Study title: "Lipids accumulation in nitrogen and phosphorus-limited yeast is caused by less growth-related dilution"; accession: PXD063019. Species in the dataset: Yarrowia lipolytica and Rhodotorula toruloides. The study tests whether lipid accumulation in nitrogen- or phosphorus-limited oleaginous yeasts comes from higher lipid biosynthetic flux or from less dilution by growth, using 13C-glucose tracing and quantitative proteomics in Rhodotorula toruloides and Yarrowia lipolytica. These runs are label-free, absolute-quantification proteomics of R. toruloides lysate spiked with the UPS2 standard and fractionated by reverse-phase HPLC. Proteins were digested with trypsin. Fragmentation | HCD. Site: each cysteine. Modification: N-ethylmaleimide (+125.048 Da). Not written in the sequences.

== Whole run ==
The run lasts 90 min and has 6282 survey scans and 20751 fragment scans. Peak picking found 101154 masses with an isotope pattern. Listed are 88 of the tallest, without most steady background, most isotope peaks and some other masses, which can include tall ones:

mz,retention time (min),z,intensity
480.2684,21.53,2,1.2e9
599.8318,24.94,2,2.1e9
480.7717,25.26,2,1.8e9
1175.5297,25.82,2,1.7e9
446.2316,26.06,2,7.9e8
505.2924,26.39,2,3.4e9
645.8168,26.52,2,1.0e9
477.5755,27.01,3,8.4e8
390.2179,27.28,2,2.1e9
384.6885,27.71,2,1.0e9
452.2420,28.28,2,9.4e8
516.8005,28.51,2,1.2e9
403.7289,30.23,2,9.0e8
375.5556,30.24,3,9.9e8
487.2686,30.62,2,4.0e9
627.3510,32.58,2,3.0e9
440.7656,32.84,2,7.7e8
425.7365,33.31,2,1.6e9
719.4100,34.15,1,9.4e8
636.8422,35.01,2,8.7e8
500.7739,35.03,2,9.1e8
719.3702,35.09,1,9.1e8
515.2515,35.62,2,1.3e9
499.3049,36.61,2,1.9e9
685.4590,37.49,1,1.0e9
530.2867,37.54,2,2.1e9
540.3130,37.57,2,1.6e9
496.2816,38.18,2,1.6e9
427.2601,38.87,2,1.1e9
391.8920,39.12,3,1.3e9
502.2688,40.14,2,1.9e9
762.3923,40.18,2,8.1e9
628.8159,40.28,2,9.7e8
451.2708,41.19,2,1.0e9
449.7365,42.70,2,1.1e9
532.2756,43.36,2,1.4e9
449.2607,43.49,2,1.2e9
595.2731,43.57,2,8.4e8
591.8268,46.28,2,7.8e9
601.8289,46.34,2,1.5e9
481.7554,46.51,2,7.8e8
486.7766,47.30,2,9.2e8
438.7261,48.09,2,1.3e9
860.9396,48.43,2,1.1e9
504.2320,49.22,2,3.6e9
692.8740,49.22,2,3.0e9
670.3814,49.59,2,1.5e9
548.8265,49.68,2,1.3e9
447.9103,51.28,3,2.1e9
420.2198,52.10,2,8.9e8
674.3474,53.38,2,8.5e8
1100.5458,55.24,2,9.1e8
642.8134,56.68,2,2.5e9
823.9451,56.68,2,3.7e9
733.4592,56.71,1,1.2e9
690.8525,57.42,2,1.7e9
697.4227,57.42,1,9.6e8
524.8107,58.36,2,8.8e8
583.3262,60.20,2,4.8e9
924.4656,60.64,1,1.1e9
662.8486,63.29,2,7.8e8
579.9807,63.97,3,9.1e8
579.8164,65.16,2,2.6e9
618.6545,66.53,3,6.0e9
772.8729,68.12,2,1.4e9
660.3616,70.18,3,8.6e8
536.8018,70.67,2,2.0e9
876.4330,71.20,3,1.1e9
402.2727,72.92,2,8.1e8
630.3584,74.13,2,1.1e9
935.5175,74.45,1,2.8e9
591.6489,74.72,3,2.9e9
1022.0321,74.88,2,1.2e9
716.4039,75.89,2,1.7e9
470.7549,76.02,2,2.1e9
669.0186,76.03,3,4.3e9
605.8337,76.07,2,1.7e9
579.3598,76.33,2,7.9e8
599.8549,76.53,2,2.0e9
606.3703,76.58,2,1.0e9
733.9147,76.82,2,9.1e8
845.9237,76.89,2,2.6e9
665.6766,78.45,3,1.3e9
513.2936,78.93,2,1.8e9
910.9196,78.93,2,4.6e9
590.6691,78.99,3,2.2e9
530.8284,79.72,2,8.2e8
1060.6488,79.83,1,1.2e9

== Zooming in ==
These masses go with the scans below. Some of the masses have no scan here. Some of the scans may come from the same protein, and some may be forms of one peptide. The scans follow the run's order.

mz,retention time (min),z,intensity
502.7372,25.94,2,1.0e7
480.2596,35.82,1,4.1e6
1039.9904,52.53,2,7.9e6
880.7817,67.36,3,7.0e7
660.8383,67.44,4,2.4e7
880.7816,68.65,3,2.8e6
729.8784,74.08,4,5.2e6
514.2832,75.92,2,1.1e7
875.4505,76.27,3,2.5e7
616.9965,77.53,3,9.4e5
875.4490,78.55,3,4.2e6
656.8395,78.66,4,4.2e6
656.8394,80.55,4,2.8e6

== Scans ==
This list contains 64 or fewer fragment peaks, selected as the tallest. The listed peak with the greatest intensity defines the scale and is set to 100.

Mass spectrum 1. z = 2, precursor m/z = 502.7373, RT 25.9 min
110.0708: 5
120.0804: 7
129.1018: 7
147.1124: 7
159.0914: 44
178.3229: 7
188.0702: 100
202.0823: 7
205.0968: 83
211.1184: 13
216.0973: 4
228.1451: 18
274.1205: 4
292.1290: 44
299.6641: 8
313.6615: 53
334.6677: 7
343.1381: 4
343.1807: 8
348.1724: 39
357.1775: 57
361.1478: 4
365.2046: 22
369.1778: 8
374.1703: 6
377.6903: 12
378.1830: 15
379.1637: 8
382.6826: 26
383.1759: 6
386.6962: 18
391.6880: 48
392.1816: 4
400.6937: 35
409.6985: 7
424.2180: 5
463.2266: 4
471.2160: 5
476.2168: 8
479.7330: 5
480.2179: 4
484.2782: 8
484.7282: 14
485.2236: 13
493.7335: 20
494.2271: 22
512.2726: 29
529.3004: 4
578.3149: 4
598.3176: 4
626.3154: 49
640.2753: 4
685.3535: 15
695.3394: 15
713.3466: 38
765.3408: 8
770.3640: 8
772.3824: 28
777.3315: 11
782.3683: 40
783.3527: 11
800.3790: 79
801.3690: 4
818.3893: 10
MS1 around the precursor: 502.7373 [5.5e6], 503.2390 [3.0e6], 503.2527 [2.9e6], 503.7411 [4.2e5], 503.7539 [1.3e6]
Identified fragments: imm F at 120.0804, y1-18 at 129.1018, y1 at 147.1124, b2 at 205.0968, b3-18 at 274.1205, b3 at 292.1290, y5^2 at 313.6615, y6-18^2 at 348.1724, y6^2 at 357.1775, b4-18 at 361.1478, b4 at 379.1637, y7-18^2 at 391.6880, y7-17^2 at 392.1816, y7^2 at 400.6937, p-18^2 at 493.7335, p-17^2 at 494.2271, y5 at 626.3154, y6-18 at 695.3394, y6 at 713.3466, y7-18 at 782.3683, y7-17 at 783.3527, y7 at 800.3790
Leading candidate: FGSSTQYSK (prob. 85%); alternatively another sequence or form (prob. 15%)
From: xanthine dehydrogenase (FGENESH: predicted gene_8.236, A0A0K3CJ49)

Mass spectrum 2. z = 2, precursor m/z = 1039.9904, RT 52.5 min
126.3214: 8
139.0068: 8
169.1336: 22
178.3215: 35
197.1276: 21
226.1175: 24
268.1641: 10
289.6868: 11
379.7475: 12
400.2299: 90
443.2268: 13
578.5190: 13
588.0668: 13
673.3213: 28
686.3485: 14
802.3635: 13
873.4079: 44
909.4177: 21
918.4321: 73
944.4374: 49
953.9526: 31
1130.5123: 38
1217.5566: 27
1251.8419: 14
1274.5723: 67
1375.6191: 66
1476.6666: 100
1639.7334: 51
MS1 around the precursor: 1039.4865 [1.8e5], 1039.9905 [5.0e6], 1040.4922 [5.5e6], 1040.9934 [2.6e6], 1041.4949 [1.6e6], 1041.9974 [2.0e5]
Identified fragments: internal PV-28 at 169.1336, internal PV at 197.1276, b3-18 at 226.1175, internal APV at 268.1641, y3 at 400.2299, y6 at 673.3213, b7-18 at 686.3485, y7 at 802.3635, y8 at 873.4079, y17-18^2 at 909.4177, y17^2 at 918.4321, y9 at 944.4374, y18^2 at 953.9526, y10 at 1130.5123, y11 at 1217.5566, y12 at 1274.5723, y13 at 1375.6191, y14 at 1476.6666, y15 at 1639.7334
Leading candidate: ATAPVYTTGSWAAESADPQR (prob. 99%)
From: GTP binding protein (AAT19DRAFT_13351, A0A2T0AE97)

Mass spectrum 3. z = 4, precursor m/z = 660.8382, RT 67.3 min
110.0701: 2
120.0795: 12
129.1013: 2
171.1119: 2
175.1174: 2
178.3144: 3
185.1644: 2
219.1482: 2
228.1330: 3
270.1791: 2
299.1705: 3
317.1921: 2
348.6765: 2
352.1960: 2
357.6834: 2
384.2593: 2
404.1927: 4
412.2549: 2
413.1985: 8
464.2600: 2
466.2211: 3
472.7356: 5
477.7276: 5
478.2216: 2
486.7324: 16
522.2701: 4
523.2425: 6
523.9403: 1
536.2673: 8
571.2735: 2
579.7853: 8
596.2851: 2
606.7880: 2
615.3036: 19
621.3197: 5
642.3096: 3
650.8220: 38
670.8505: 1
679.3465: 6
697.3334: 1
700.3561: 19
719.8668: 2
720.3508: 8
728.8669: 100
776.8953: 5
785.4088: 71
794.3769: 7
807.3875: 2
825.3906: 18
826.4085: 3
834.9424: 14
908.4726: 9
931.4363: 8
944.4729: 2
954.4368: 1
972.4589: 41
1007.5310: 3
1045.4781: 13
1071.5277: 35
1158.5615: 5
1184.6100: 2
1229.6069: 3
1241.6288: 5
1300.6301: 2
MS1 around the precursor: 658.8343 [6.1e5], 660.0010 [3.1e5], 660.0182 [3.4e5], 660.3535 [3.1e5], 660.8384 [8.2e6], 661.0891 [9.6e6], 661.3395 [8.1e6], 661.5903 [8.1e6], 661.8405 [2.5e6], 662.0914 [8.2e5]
Identified fragments: imm H at 110.0701, imm F at 120.0795, internal IG at 171.1119, y1 at 175.1174, internal LN at 228.1330, internal VIG at 270.1791, internal ALN at 299.1705, y3 at 317.1921, b3 at 352.1960, b7-18^2 at 404.1927, b7^2 at 413.1985, y4 at 464.2600, y8^2 at 466.2211, b8-18^2 at 477.7276, b8-17^2 at 478.2216, b8^2 at 486.7324, y9^2 at 523.2425, y15^3 at 523.9403, b9^2 at 536.2673, y10-17^2 at 571.2735, y10^2 at 579.7853, b5 at 596.2851, y11-17^2 at 606.7880, y11^2 at 615.3036, b11^2 at 621.3197, y12-17^2 at 642.3096, y12^2 at 650.8220, b12^2 at 670.8505, y6 at 679.3465, b6 at 697.3334, y13^2 at 700.3561, y14-18^2 at 719.8668, y14-17^2 at 720.3508, y14^2 at 728.8669, y15-17^2 at 776.8953, y15^2 at 785.4088, y7 at 794.3769, b7-18 at 807.3875, b7 at 825.3906, y16^2 at 834.9424, y17^2 at 908.4726, y8 at 931.4363, b8 at 972.4589, b9-64 at 1007.5310, y9 at 1045.4781, b9 at 1071.5277, y10 at 1158.5615, b10 at 1184.6100, y11 at 1229.6069, b11 at 1241.6288, y12 at 1300.6301
Leading candidate: TLHPM[+15.9949]TQFVIGVAALNHDSQFAAR (prob. 99%)
From: Citrate synthase (FGENESH: predicted gene_15.241, A0A0K3CN89)

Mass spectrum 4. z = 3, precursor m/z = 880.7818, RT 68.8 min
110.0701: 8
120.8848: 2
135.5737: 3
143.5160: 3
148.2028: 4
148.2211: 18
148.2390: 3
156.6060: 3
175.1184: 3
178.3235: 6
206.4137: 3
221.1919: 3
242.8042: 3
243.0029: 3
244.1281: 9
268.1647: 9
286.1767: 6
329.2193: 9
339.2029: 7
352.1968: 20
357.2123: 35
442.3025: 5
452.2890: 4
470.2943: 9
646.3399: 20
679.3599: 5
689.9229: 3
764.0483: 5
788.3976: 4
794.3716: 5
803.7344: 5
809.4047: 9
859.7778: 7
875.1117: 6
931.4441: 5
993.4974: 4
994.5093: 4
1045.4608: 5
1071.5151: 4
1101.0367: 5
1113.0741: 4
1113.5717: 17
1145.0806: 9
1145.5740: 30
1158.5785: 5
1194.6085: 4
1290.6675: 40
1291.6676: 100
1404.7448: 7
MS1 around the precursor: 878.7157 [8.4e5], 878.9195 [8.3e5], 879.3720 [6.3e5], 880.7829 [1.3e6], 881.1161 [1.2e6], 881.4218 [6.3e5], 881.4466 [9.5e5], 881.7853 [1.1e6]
The same neutral mass as scan 3, in a different charge state, but 2 min later. Recurring here: that scan's b3, b9, y1, y6, y7, y8, y9 and y10.
Identified fragments: imm H at 110.0701, y1 at 175.1184, b3 at 352.1968, y6 at 679.3599, y7 at 794.3716, y22^3 at 809.4047, p-17^3 at 875.1117, y8 at 931.4441, y9 at 1045.4608, b9 at 1071.5151, y21-64^2 at 1113.0741, y21^2 at 1145.0806, y10 at 1158.5785
Leading candidate: TLHPM[+15.9949]TQFVIGVAALNHDSQFAAR (prob. 90%)
From: Citrate synthase (FGENESH: predicted gene_15.241, A0A0K3CN89)
Probable second peptide in the scan: ITAALPTVQYAIDQGAK [z=2] - b3 at 286.1767, b4 at 357.2123, b5 at 470.2943, y9 at 993.4974, y12 at 1290.6675

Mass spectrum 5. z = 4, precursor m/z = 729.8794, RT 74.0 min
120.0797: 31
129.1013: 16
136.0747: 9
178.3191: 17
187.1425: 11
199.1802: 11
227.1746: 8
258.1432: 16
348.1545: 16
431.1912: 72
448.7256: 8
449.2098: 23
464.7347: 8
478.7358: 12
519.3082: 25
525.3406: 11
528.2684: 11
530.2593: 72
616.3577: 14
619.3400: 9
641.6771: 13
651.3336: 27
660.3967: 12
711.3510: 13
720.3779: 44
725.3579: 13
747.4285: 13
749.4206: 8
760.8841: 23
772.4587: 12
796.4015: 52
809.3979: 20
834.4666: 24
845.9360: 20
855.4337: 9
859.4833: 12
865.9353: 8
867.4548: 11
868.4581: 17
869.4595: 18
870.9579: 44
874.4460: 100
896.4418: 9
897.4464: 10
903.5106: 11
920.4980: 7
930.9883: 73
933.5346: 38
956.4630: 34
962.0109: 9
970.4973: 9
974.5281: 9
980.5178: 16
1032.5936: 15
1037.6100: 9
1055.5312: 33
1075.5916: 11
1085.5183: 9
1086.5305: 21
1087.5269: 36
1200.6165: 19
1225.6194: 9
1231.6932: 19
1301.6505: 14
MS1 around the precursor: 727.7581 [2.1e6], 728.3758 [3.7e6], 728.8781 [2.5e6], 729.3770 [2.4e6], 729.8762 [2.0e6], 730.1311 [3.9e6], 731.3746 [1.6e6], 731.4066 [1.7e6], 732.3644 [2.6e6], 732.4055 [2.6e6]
Identified fragments: imm F at 120.0797, y1-18 at 129.1013, imm Y at 136.0747, a2 at 187.1425, b8^2 at 478.7358, b9^2 at 528.2684, y12^2 at 725.3579, y13^2 at 760.8841, y14^2 at 796.4015, b7 at 809.3979, y15^2 at 845.9360, y23^3 at 855.4337, y16-17^2 at 865.9353, b24^3 at 869.4595, y16^2 at 874.4460, y17^2 at 930.9883, b8 at 956.4630, y8 at 970.4973, y18^2 at 980.5178, b9 at 1055.5312, y9 at 1085.5183, y9 isotope at 1086.5305, b11 at 1225.6194
Leading candidate: TLHPMTQFVIGVAALNHDSQFAARYK at M+1 (prob. 90%)
From: Citrate synthase (FGENESH: predicted gene_15.241, A0A0K3CN89)

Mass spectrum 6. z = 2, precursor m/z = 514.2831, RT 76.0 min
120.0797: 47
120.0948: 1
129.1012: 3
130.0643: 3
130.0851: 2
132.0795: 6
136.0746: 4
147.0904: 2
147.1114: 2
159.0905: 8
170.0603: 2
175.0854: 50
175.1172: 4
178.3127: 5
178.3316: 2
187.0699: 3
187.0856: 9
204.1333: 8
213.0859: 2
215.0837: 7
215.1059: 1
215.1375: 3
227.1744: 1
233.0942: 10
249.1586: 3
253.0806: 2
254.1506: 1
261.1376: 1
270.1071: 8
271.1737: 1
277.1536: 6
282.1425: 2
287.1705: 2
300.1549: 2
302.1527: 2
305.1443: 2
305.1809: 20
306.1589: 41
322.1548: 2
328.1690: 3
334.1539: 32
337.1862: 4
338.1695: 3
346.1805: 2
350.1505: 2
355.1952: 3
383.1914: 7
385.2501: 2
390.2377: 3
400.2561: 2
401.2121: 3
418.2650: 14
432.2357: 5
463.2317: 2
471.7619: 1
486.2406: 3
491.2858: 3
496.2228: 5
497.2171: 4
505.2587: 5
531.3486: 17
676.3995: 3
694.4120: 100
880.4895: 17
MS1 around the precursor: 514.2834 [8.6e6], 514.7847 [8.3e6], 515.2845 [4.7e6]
Identified fragments: imm F at 120.0797, y1-18 at 129.1012, y1-17 at 130.0851, imm Y at 136.0746, y1 at 147.1114, imm W at 159.0905, y2 at 204.1333, internal LT at 215.1375, internal LL at 227.1744, internal YL-28 at 249.1586, internal YL at 277.1536, y3-18 at 287.1705, y3 at 305.1809, a2 at 306.1589, internal WY-28 at 322.1548, b2 at 334.1539, internal WY at 350.1505, internal YLL at 390.2377, y4-18 at 400.2561, y4 at 418.2650, y7-17^2 at 432.2357, internal WYL at 463.2317, internal YLLT at 491.2858, b3 at 497.2171, y5 at 531.3486, y6-18 at 676.3995, y6 at 694.4120, y7 at 880.4895
Leading candidate: FWYLLTGK (prob. 99%)
From: Citrate synthase (FGENESH: predicted gene_15.241, A0A0K3CN89)

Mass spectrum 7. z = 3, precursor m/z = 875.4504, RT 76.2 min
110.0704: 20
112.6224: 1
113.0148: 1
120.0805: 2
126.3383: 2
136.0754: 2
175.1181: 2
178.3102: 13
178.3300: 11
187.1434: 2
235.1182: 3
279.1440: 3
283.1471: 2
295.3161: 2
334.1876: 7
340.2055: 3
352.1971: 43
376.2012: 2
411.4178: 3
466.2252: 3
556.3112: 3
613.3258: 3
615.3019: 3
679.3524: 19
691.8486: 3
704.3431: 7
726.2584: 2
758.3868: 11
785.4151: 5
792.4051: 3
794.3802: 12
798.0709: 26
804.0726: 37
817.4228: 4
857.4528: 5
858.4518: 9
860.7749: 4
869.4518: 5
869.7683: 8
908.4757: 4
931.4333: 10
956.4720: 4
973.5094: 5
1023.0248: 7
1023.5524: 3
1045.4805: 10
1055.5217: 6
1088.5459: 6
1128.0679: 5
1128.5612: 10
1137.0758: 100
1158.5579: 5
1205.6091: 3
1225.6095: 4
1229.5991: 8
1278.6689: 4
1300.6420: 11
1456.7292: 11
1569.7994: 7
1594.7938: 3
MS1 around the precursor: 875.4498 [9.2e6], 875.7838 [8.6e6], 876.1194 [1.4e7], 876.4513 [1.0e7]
Against scan 4, the neutral mass is about 15.99 Da lighter. Shared peaks include scan 4's b3, y1, y6, y7, y8, y9 and y10. Shifted by that mass, divided by the ion's charge: scan 4's b9 to 1055.5217, y21^2 to 1137.0758, y22^3 to 804.0726.
Identified fragments: imm H at 110.0704, imm F at 120.0805, y1 at 175.1181, a2 at 187.1434, internal HP at 235.1182, b3-18 at 334.1876, b3 at 352.1971, y8^2 at 466.2252, b11^2 at 613.3258, y11^2 at 615.3019, y6 at 679.3524, y13-17^2 at 691.8486, internal PMTQFV at 704.3431, y21^3 at 758.3868, y15^2 at 785.4151, y7 at 794.3802, y22^3 at 804.0726, p-18^3 at 869.4518, p-17^3 at 869.7683, y17^2 at 908.4757, y8 at 931.4333, b8 at 956.4720, b18^2 at 973.5094, y19^2 at 1023.0248, y9 at 1045.4805, b9 at 1055.5217, y20^2 at 1088.5459, y21-18^2 at 1128.0679, y21-17^2 at 1128.5612, y21^2 at 1137.0758, y10 at 1158.5579, y22^2 at 1205.6091, b23^2 at 1225.6095, y11 at 1229.5991, y12 at 1300.6420, y14 at 1456.7292, y15 at 1569.7994
Leading candidate: TLHPMTQFVIGVAALNHDSQFAAR (prob. 99%)
From: Citrate synthase (FGENESH: predicted gene_15.241, A0A0K3CN89)

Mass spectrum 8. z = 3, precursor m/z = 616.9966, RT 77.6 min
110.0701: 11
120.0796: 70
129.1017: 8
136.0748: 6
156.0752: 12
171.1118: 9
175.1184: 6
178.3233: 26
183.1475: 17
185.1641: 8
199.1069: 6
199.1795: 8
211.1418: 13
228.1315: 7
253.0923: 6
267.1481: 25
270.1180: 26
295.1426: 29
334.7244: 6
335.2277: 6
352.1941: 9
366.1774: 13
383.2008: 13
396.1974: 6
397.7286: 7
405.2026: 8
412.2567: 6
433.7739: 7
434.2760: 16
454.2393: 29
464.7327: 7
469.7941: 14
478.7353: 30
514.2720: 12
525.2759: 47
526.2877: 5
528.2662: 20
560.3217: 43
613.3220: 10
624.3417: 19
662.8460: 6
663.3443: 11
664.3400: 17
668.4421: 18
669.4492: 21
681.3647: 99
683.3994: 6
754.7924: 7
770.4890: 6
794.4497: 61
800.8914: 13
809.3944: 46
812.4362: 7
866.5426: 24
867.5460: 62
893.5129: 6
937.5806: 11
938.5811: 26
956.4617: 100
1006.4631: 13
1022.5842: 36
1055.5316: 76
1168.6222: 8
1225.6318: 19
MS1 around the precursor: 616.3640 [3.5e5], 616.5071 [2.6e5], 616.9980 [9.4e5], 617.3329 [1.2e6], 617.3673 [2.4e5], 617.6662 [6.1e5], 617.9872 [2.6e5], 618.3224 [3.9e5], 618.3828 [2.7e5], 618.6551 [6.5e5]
Compared with scan 7, this peptide measures about 775.36 Da lighter. The peaks in common include scan 7's b3, b8, b9 and b11^2. Moved by the same mass: scan 7's y8 to 156.0752 (y1 here), y9 to 270.1180 (y2 here), y10 to 383.2008 (y3 here), y11 to 454.2393 (y4 here), y12 to 525.2759 (y5 here).
Identified fragments: imm H at 110.0701, imm F at 120.0796, y1 at 156.0752, internal IG at 171.1118, internal LN at 228.1315, y2-17 at 253.0923, y2 at 270.1180, b3 at 352.1941, y3-17 at 366.1774, y3 at 383.2008, b7-18^2 at 396.1974, y8^2 at 397.7286, b7^2 at 405.2026, y4 at 454.2393, b8^2 at 478.7353, y5 at 525.2759, b9^2 at 528.2662, b11^2 at 613.3220, y6 at 624.3417, b12^2 at 662.8460, y7-17 at 664.3400, y7 at 681.3647, y8 at 794.4497, b7 at 809.3944, y9 at 893.5129, b8 at 956.4617, b9 at 1055.5316, b10 at 1168.6222, b11 at 1225.6318
Leading candidate: TLHPMTQFVIGVAALNH (prob. 99%)
From: Citrate synthase (FGENESH: predicted gene_15.241, A0A0K3CN89)

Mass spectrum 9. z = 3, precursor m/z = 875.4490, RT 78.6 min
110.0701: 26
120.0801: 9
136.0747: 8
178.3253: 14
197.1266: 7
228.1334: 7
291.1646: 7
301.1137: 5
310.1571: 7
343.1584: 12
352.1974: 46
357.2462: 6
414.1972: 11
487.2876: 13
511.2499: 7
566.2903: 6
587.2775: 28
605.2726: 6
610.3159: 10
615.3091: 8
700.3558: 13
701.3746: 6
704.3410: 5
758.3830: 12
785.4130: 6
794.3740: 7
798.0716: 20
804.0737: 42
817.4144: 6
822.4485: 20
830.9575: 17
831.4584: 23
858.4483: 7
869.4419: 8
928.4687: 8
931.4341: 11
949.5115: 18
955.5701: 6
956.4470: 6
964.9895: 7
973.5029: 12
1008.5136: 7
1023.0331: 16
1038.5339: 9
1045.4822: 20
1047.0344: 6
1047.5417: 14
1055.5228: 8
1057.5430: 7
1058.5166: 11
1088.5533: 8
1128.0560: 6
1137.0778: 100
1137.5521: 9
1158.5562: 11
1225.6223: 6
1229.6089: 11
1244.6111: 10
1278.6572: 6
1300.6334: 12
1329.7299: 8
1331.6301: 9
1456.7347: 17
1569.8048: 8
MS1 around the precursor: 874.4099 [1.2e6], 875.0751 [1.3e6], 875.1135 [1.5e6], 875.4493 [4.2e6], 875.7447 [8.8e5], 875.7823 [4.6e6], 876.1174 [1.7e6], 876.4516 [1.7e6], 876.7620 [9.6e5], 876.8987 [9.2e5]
The same precursor as scan 7, but 2 min later. Shared peaks include scan 7's y14, y15, y15^2, y19^2, y20^2, y21^2, y21^3 and y22^3.
Identified fragments: imm H at 110.0701, imm F at 120.0801, b2-18 at 197.1266, internal LN at 228.1334, b3 at 352.1974, internal PMTQF at 605.2726, y11^2 at 615.3091, y13^2 at 700.3558, internal PMTQFV at 704.3410, y21^3 at 758.3830, y15^2 at 785.4130, y7 at 794.3740, y22^3 at 804.0737, p-18^3 at 869.4419, a8 at 928.4687, y8 at 931.4341, b8 at 956.4470, b18-17^2 at 964.9895, b18^2 at 973.5029, b19-17^2 at 1008.5136, y19^2 at 1023.0331, y9 at 1045.4822, b9 at 1055.5228, y20^2 at 1088.5533, y21-18^2 at 1128.0560, y21^2 at 1137.0778, y10 at 1158.5562, b11 at 1225.6223, y11 at 1229.6089, y12 at 1300.6334, y14 at 1456.7347, y15 at 1569.8048
Leading candidate: TLHPMTQFVIGVAALNHDSQFAAR (prob. 99%)
From: Citrate synthase (FGENESH: predicted gene_15.241, A0A0K3CN89)

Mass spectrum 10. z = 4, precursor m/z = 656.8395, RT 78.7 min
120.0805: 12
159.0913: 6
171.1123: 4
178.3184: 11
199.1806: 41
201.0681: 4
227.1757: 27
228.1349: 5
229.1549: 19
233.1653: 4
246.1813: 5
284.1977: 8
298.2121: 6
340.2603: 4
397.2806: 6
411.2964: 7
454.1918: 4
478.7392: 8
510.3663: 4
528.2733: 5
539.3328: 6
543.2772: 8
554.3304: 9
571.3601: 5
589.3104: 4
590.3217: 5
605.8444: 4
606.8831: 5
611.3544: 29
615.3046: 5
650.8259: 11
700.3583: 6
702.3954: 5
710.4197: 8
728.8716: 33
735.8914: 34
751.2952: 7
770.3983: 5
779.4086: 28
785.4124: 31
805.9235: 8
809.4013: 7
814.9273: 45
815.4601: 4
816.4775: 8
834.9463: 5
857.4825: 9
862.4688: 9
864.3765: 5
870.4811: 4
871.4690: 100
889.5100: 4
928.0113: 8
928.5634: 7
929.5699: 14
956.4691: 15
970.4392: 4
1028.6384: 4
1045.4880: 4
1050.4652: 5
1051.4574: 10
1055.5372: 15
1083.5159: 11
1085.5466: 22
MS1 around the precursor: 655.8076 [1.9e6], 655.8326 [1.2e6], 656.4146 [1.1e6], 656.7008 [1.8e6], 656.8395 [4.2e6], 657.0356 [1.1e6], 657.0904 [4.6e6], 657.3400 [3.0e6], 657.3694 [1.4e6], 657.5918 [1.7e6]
Same neutral mass as scan 7, in a different charge state, but 2 min later. The peaks in common include that scan's b8, b9, y9, y11^2 and y15^2.
Identified fragments: imm F at 120.0805, internal GVA at 228.1349, b8^2 at 478.7392, b9^2 at 528.2733, y11^2 at 615.3046, y12^2 at 650.8259, y13^2 at 700.3583, y14^2 at 728.8716, y15^2 at 785.4124, b7 at 809.4013, y16^2 at 834.9463, b8 at 956.4691, y9 at 1045.4880, b9 at 1055.5372
Leading candidate: TLHPMTQFVIGVAALNHDSQFAAR (prob. 90%)
From: Citrate synthase (FGENESH: predicted gene_15.241, A0A0K3CN89)
Probable second peptide in the scan: ILCFVGPPGVGK [z=2] - b2 at 227.1757, y6 at 554.3304, y7 at 611.3544, y8 at 710.4197, y10 at 1085.5466

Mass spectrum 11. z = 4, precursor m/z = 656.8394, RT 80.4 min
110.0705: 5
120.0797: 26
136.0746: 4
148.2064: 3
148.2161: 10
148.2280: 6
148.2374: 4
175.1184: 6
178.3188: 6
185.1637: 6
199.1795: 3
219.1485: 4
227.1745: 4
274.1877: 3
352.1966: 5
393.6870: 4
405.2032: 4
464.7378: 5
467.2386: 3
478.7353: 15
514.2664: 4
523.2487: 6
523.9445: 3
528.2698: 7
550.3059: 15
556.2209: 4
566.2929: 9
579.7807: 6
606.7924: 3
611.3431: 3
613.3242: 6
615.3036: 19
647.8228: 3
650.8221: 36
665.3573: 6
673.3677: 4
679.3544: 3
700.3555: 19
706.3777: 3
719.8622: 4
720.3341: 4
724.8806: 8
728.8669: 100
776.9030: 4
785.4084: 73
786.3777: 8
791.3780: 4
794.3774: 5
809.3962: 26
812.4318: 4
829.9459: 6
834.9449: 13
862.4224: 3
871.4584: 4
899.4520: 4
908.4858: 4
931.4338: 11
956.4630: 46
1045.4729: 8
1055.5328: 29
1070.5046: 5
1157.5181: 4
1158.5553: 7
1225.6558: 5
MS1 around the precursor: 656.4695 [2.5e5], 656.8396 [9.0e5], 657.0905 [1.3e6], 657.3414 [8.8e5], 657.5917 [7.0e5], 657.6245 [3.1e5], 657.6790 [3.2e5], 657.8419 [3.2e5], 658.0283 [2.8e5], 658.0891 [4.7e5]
Same precursor as scan 10, but 2 min later. The peaks in common include scan 10's b9^2, y9, y11^2, y12^2, y13^2, y14^2, y15^2 and y16^2.
Identified fragments: imm H at 110.0705, imm F at 120.0797, y1 at 175.1184, b3 at 352.1966, b7^2 at 405.2032, y13^3 at 467.2386, b8^2 at 478.7353, y9^2 at 523.2487, y15^3 at 523.9445, b9^2 at 528.2698, y10^2 at 579.7807, y11-17^2 at 606.7924, b11^2 at 613.3242, y11^2 at 615.3036, y12^2 at 650.8221, y6 at 679.3544, y13^2 at 700.3555, y14-18^2 at 719.8622, b14-18^2 at 724.8806, y14^2 at 728.8669, y15-17^2 at 776.9030, y15^2 at 785.4084, b7-18 at 791.3780, y7 at 794.3774, b7 at 809.3962, y16^2 at 834.9449, y17^2 at 908.4858, y8 at 931.4338, b8 at 956.4630, y9 at 1045.4729, b9 at 1055.5328, y10 at 1158.5553
Leading candidate: TLHPMTQFVIGVAALNHDSQFAAR (prob. 99%)
From: Citrate synthase (FGENESH: predicted gene_15.241, A0A0K3CN89)

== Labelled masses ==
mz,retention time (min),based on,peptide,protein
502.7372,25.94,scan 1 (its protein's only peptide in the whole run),FGSSTQYSK,xanthine dehydrogenase (A0A0K3CJ49) (rests on one peptide)
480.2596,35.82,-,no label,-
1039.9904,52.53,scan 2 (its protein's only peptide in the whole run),ATAPVYTTGSWAAESADPQR,GTP binding protein (A0A2T0AE97) (rests on one peptide)
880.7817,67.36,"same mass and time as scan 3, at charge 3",TLHPM[+15.9949]TQFVIGVAALNHDSQFAAR,Citrate synthase (A0A0K3CN89)
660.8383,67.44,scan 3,TLHPM[+15.9949]TQFVIGVAALNHDSQFAAR,Citrate synthase (A0A0K3CN89)
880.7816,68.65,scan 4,TLHPM[+15.9949]TQFVIGVAALNHDSQFAAR,Citrate synthase (A0A0K3CN89)
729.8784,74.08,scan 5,TLHPMTQFVIGVAALNHDSQFAARYK at M+1,Citrate synthase (A0A0K3CN89)
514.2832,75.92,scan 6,FWYLLTGK,Citrate synthase (A0A0K3CN89)
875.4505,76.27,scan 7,TLHPMTQFVIGVAALNHDSQFAAR,Citrate synthase (A0A0K3CN89)
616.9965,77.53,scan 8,TLHPMTQFVIGVAALNH,Citrate synthase (A0A0K3CN89)
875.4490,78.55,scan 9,TLHPMTQFVIGVAALNHDSQFAAR,Citrate synthase (A0A0K3CN89)
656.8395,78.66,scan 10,TLHPMTQFVIGVAALNHDSQFAAR,Citrate synthase (A0A0K3CN89)
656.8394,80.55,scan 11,TLHPMTQFVIGVAALNHDSQFAAR,Citrate synthase (A0A0K3CN89)

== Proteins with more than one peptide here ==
- Scans 3, 4, 5, 6, 7, 8, 9, 10 and 11: 4 peptides of Citrate synthase (FGENESH: predicted gene_15.241, A0A0K3CN89). These scans cover residues 111-118 and 152-177 of its 457 residues.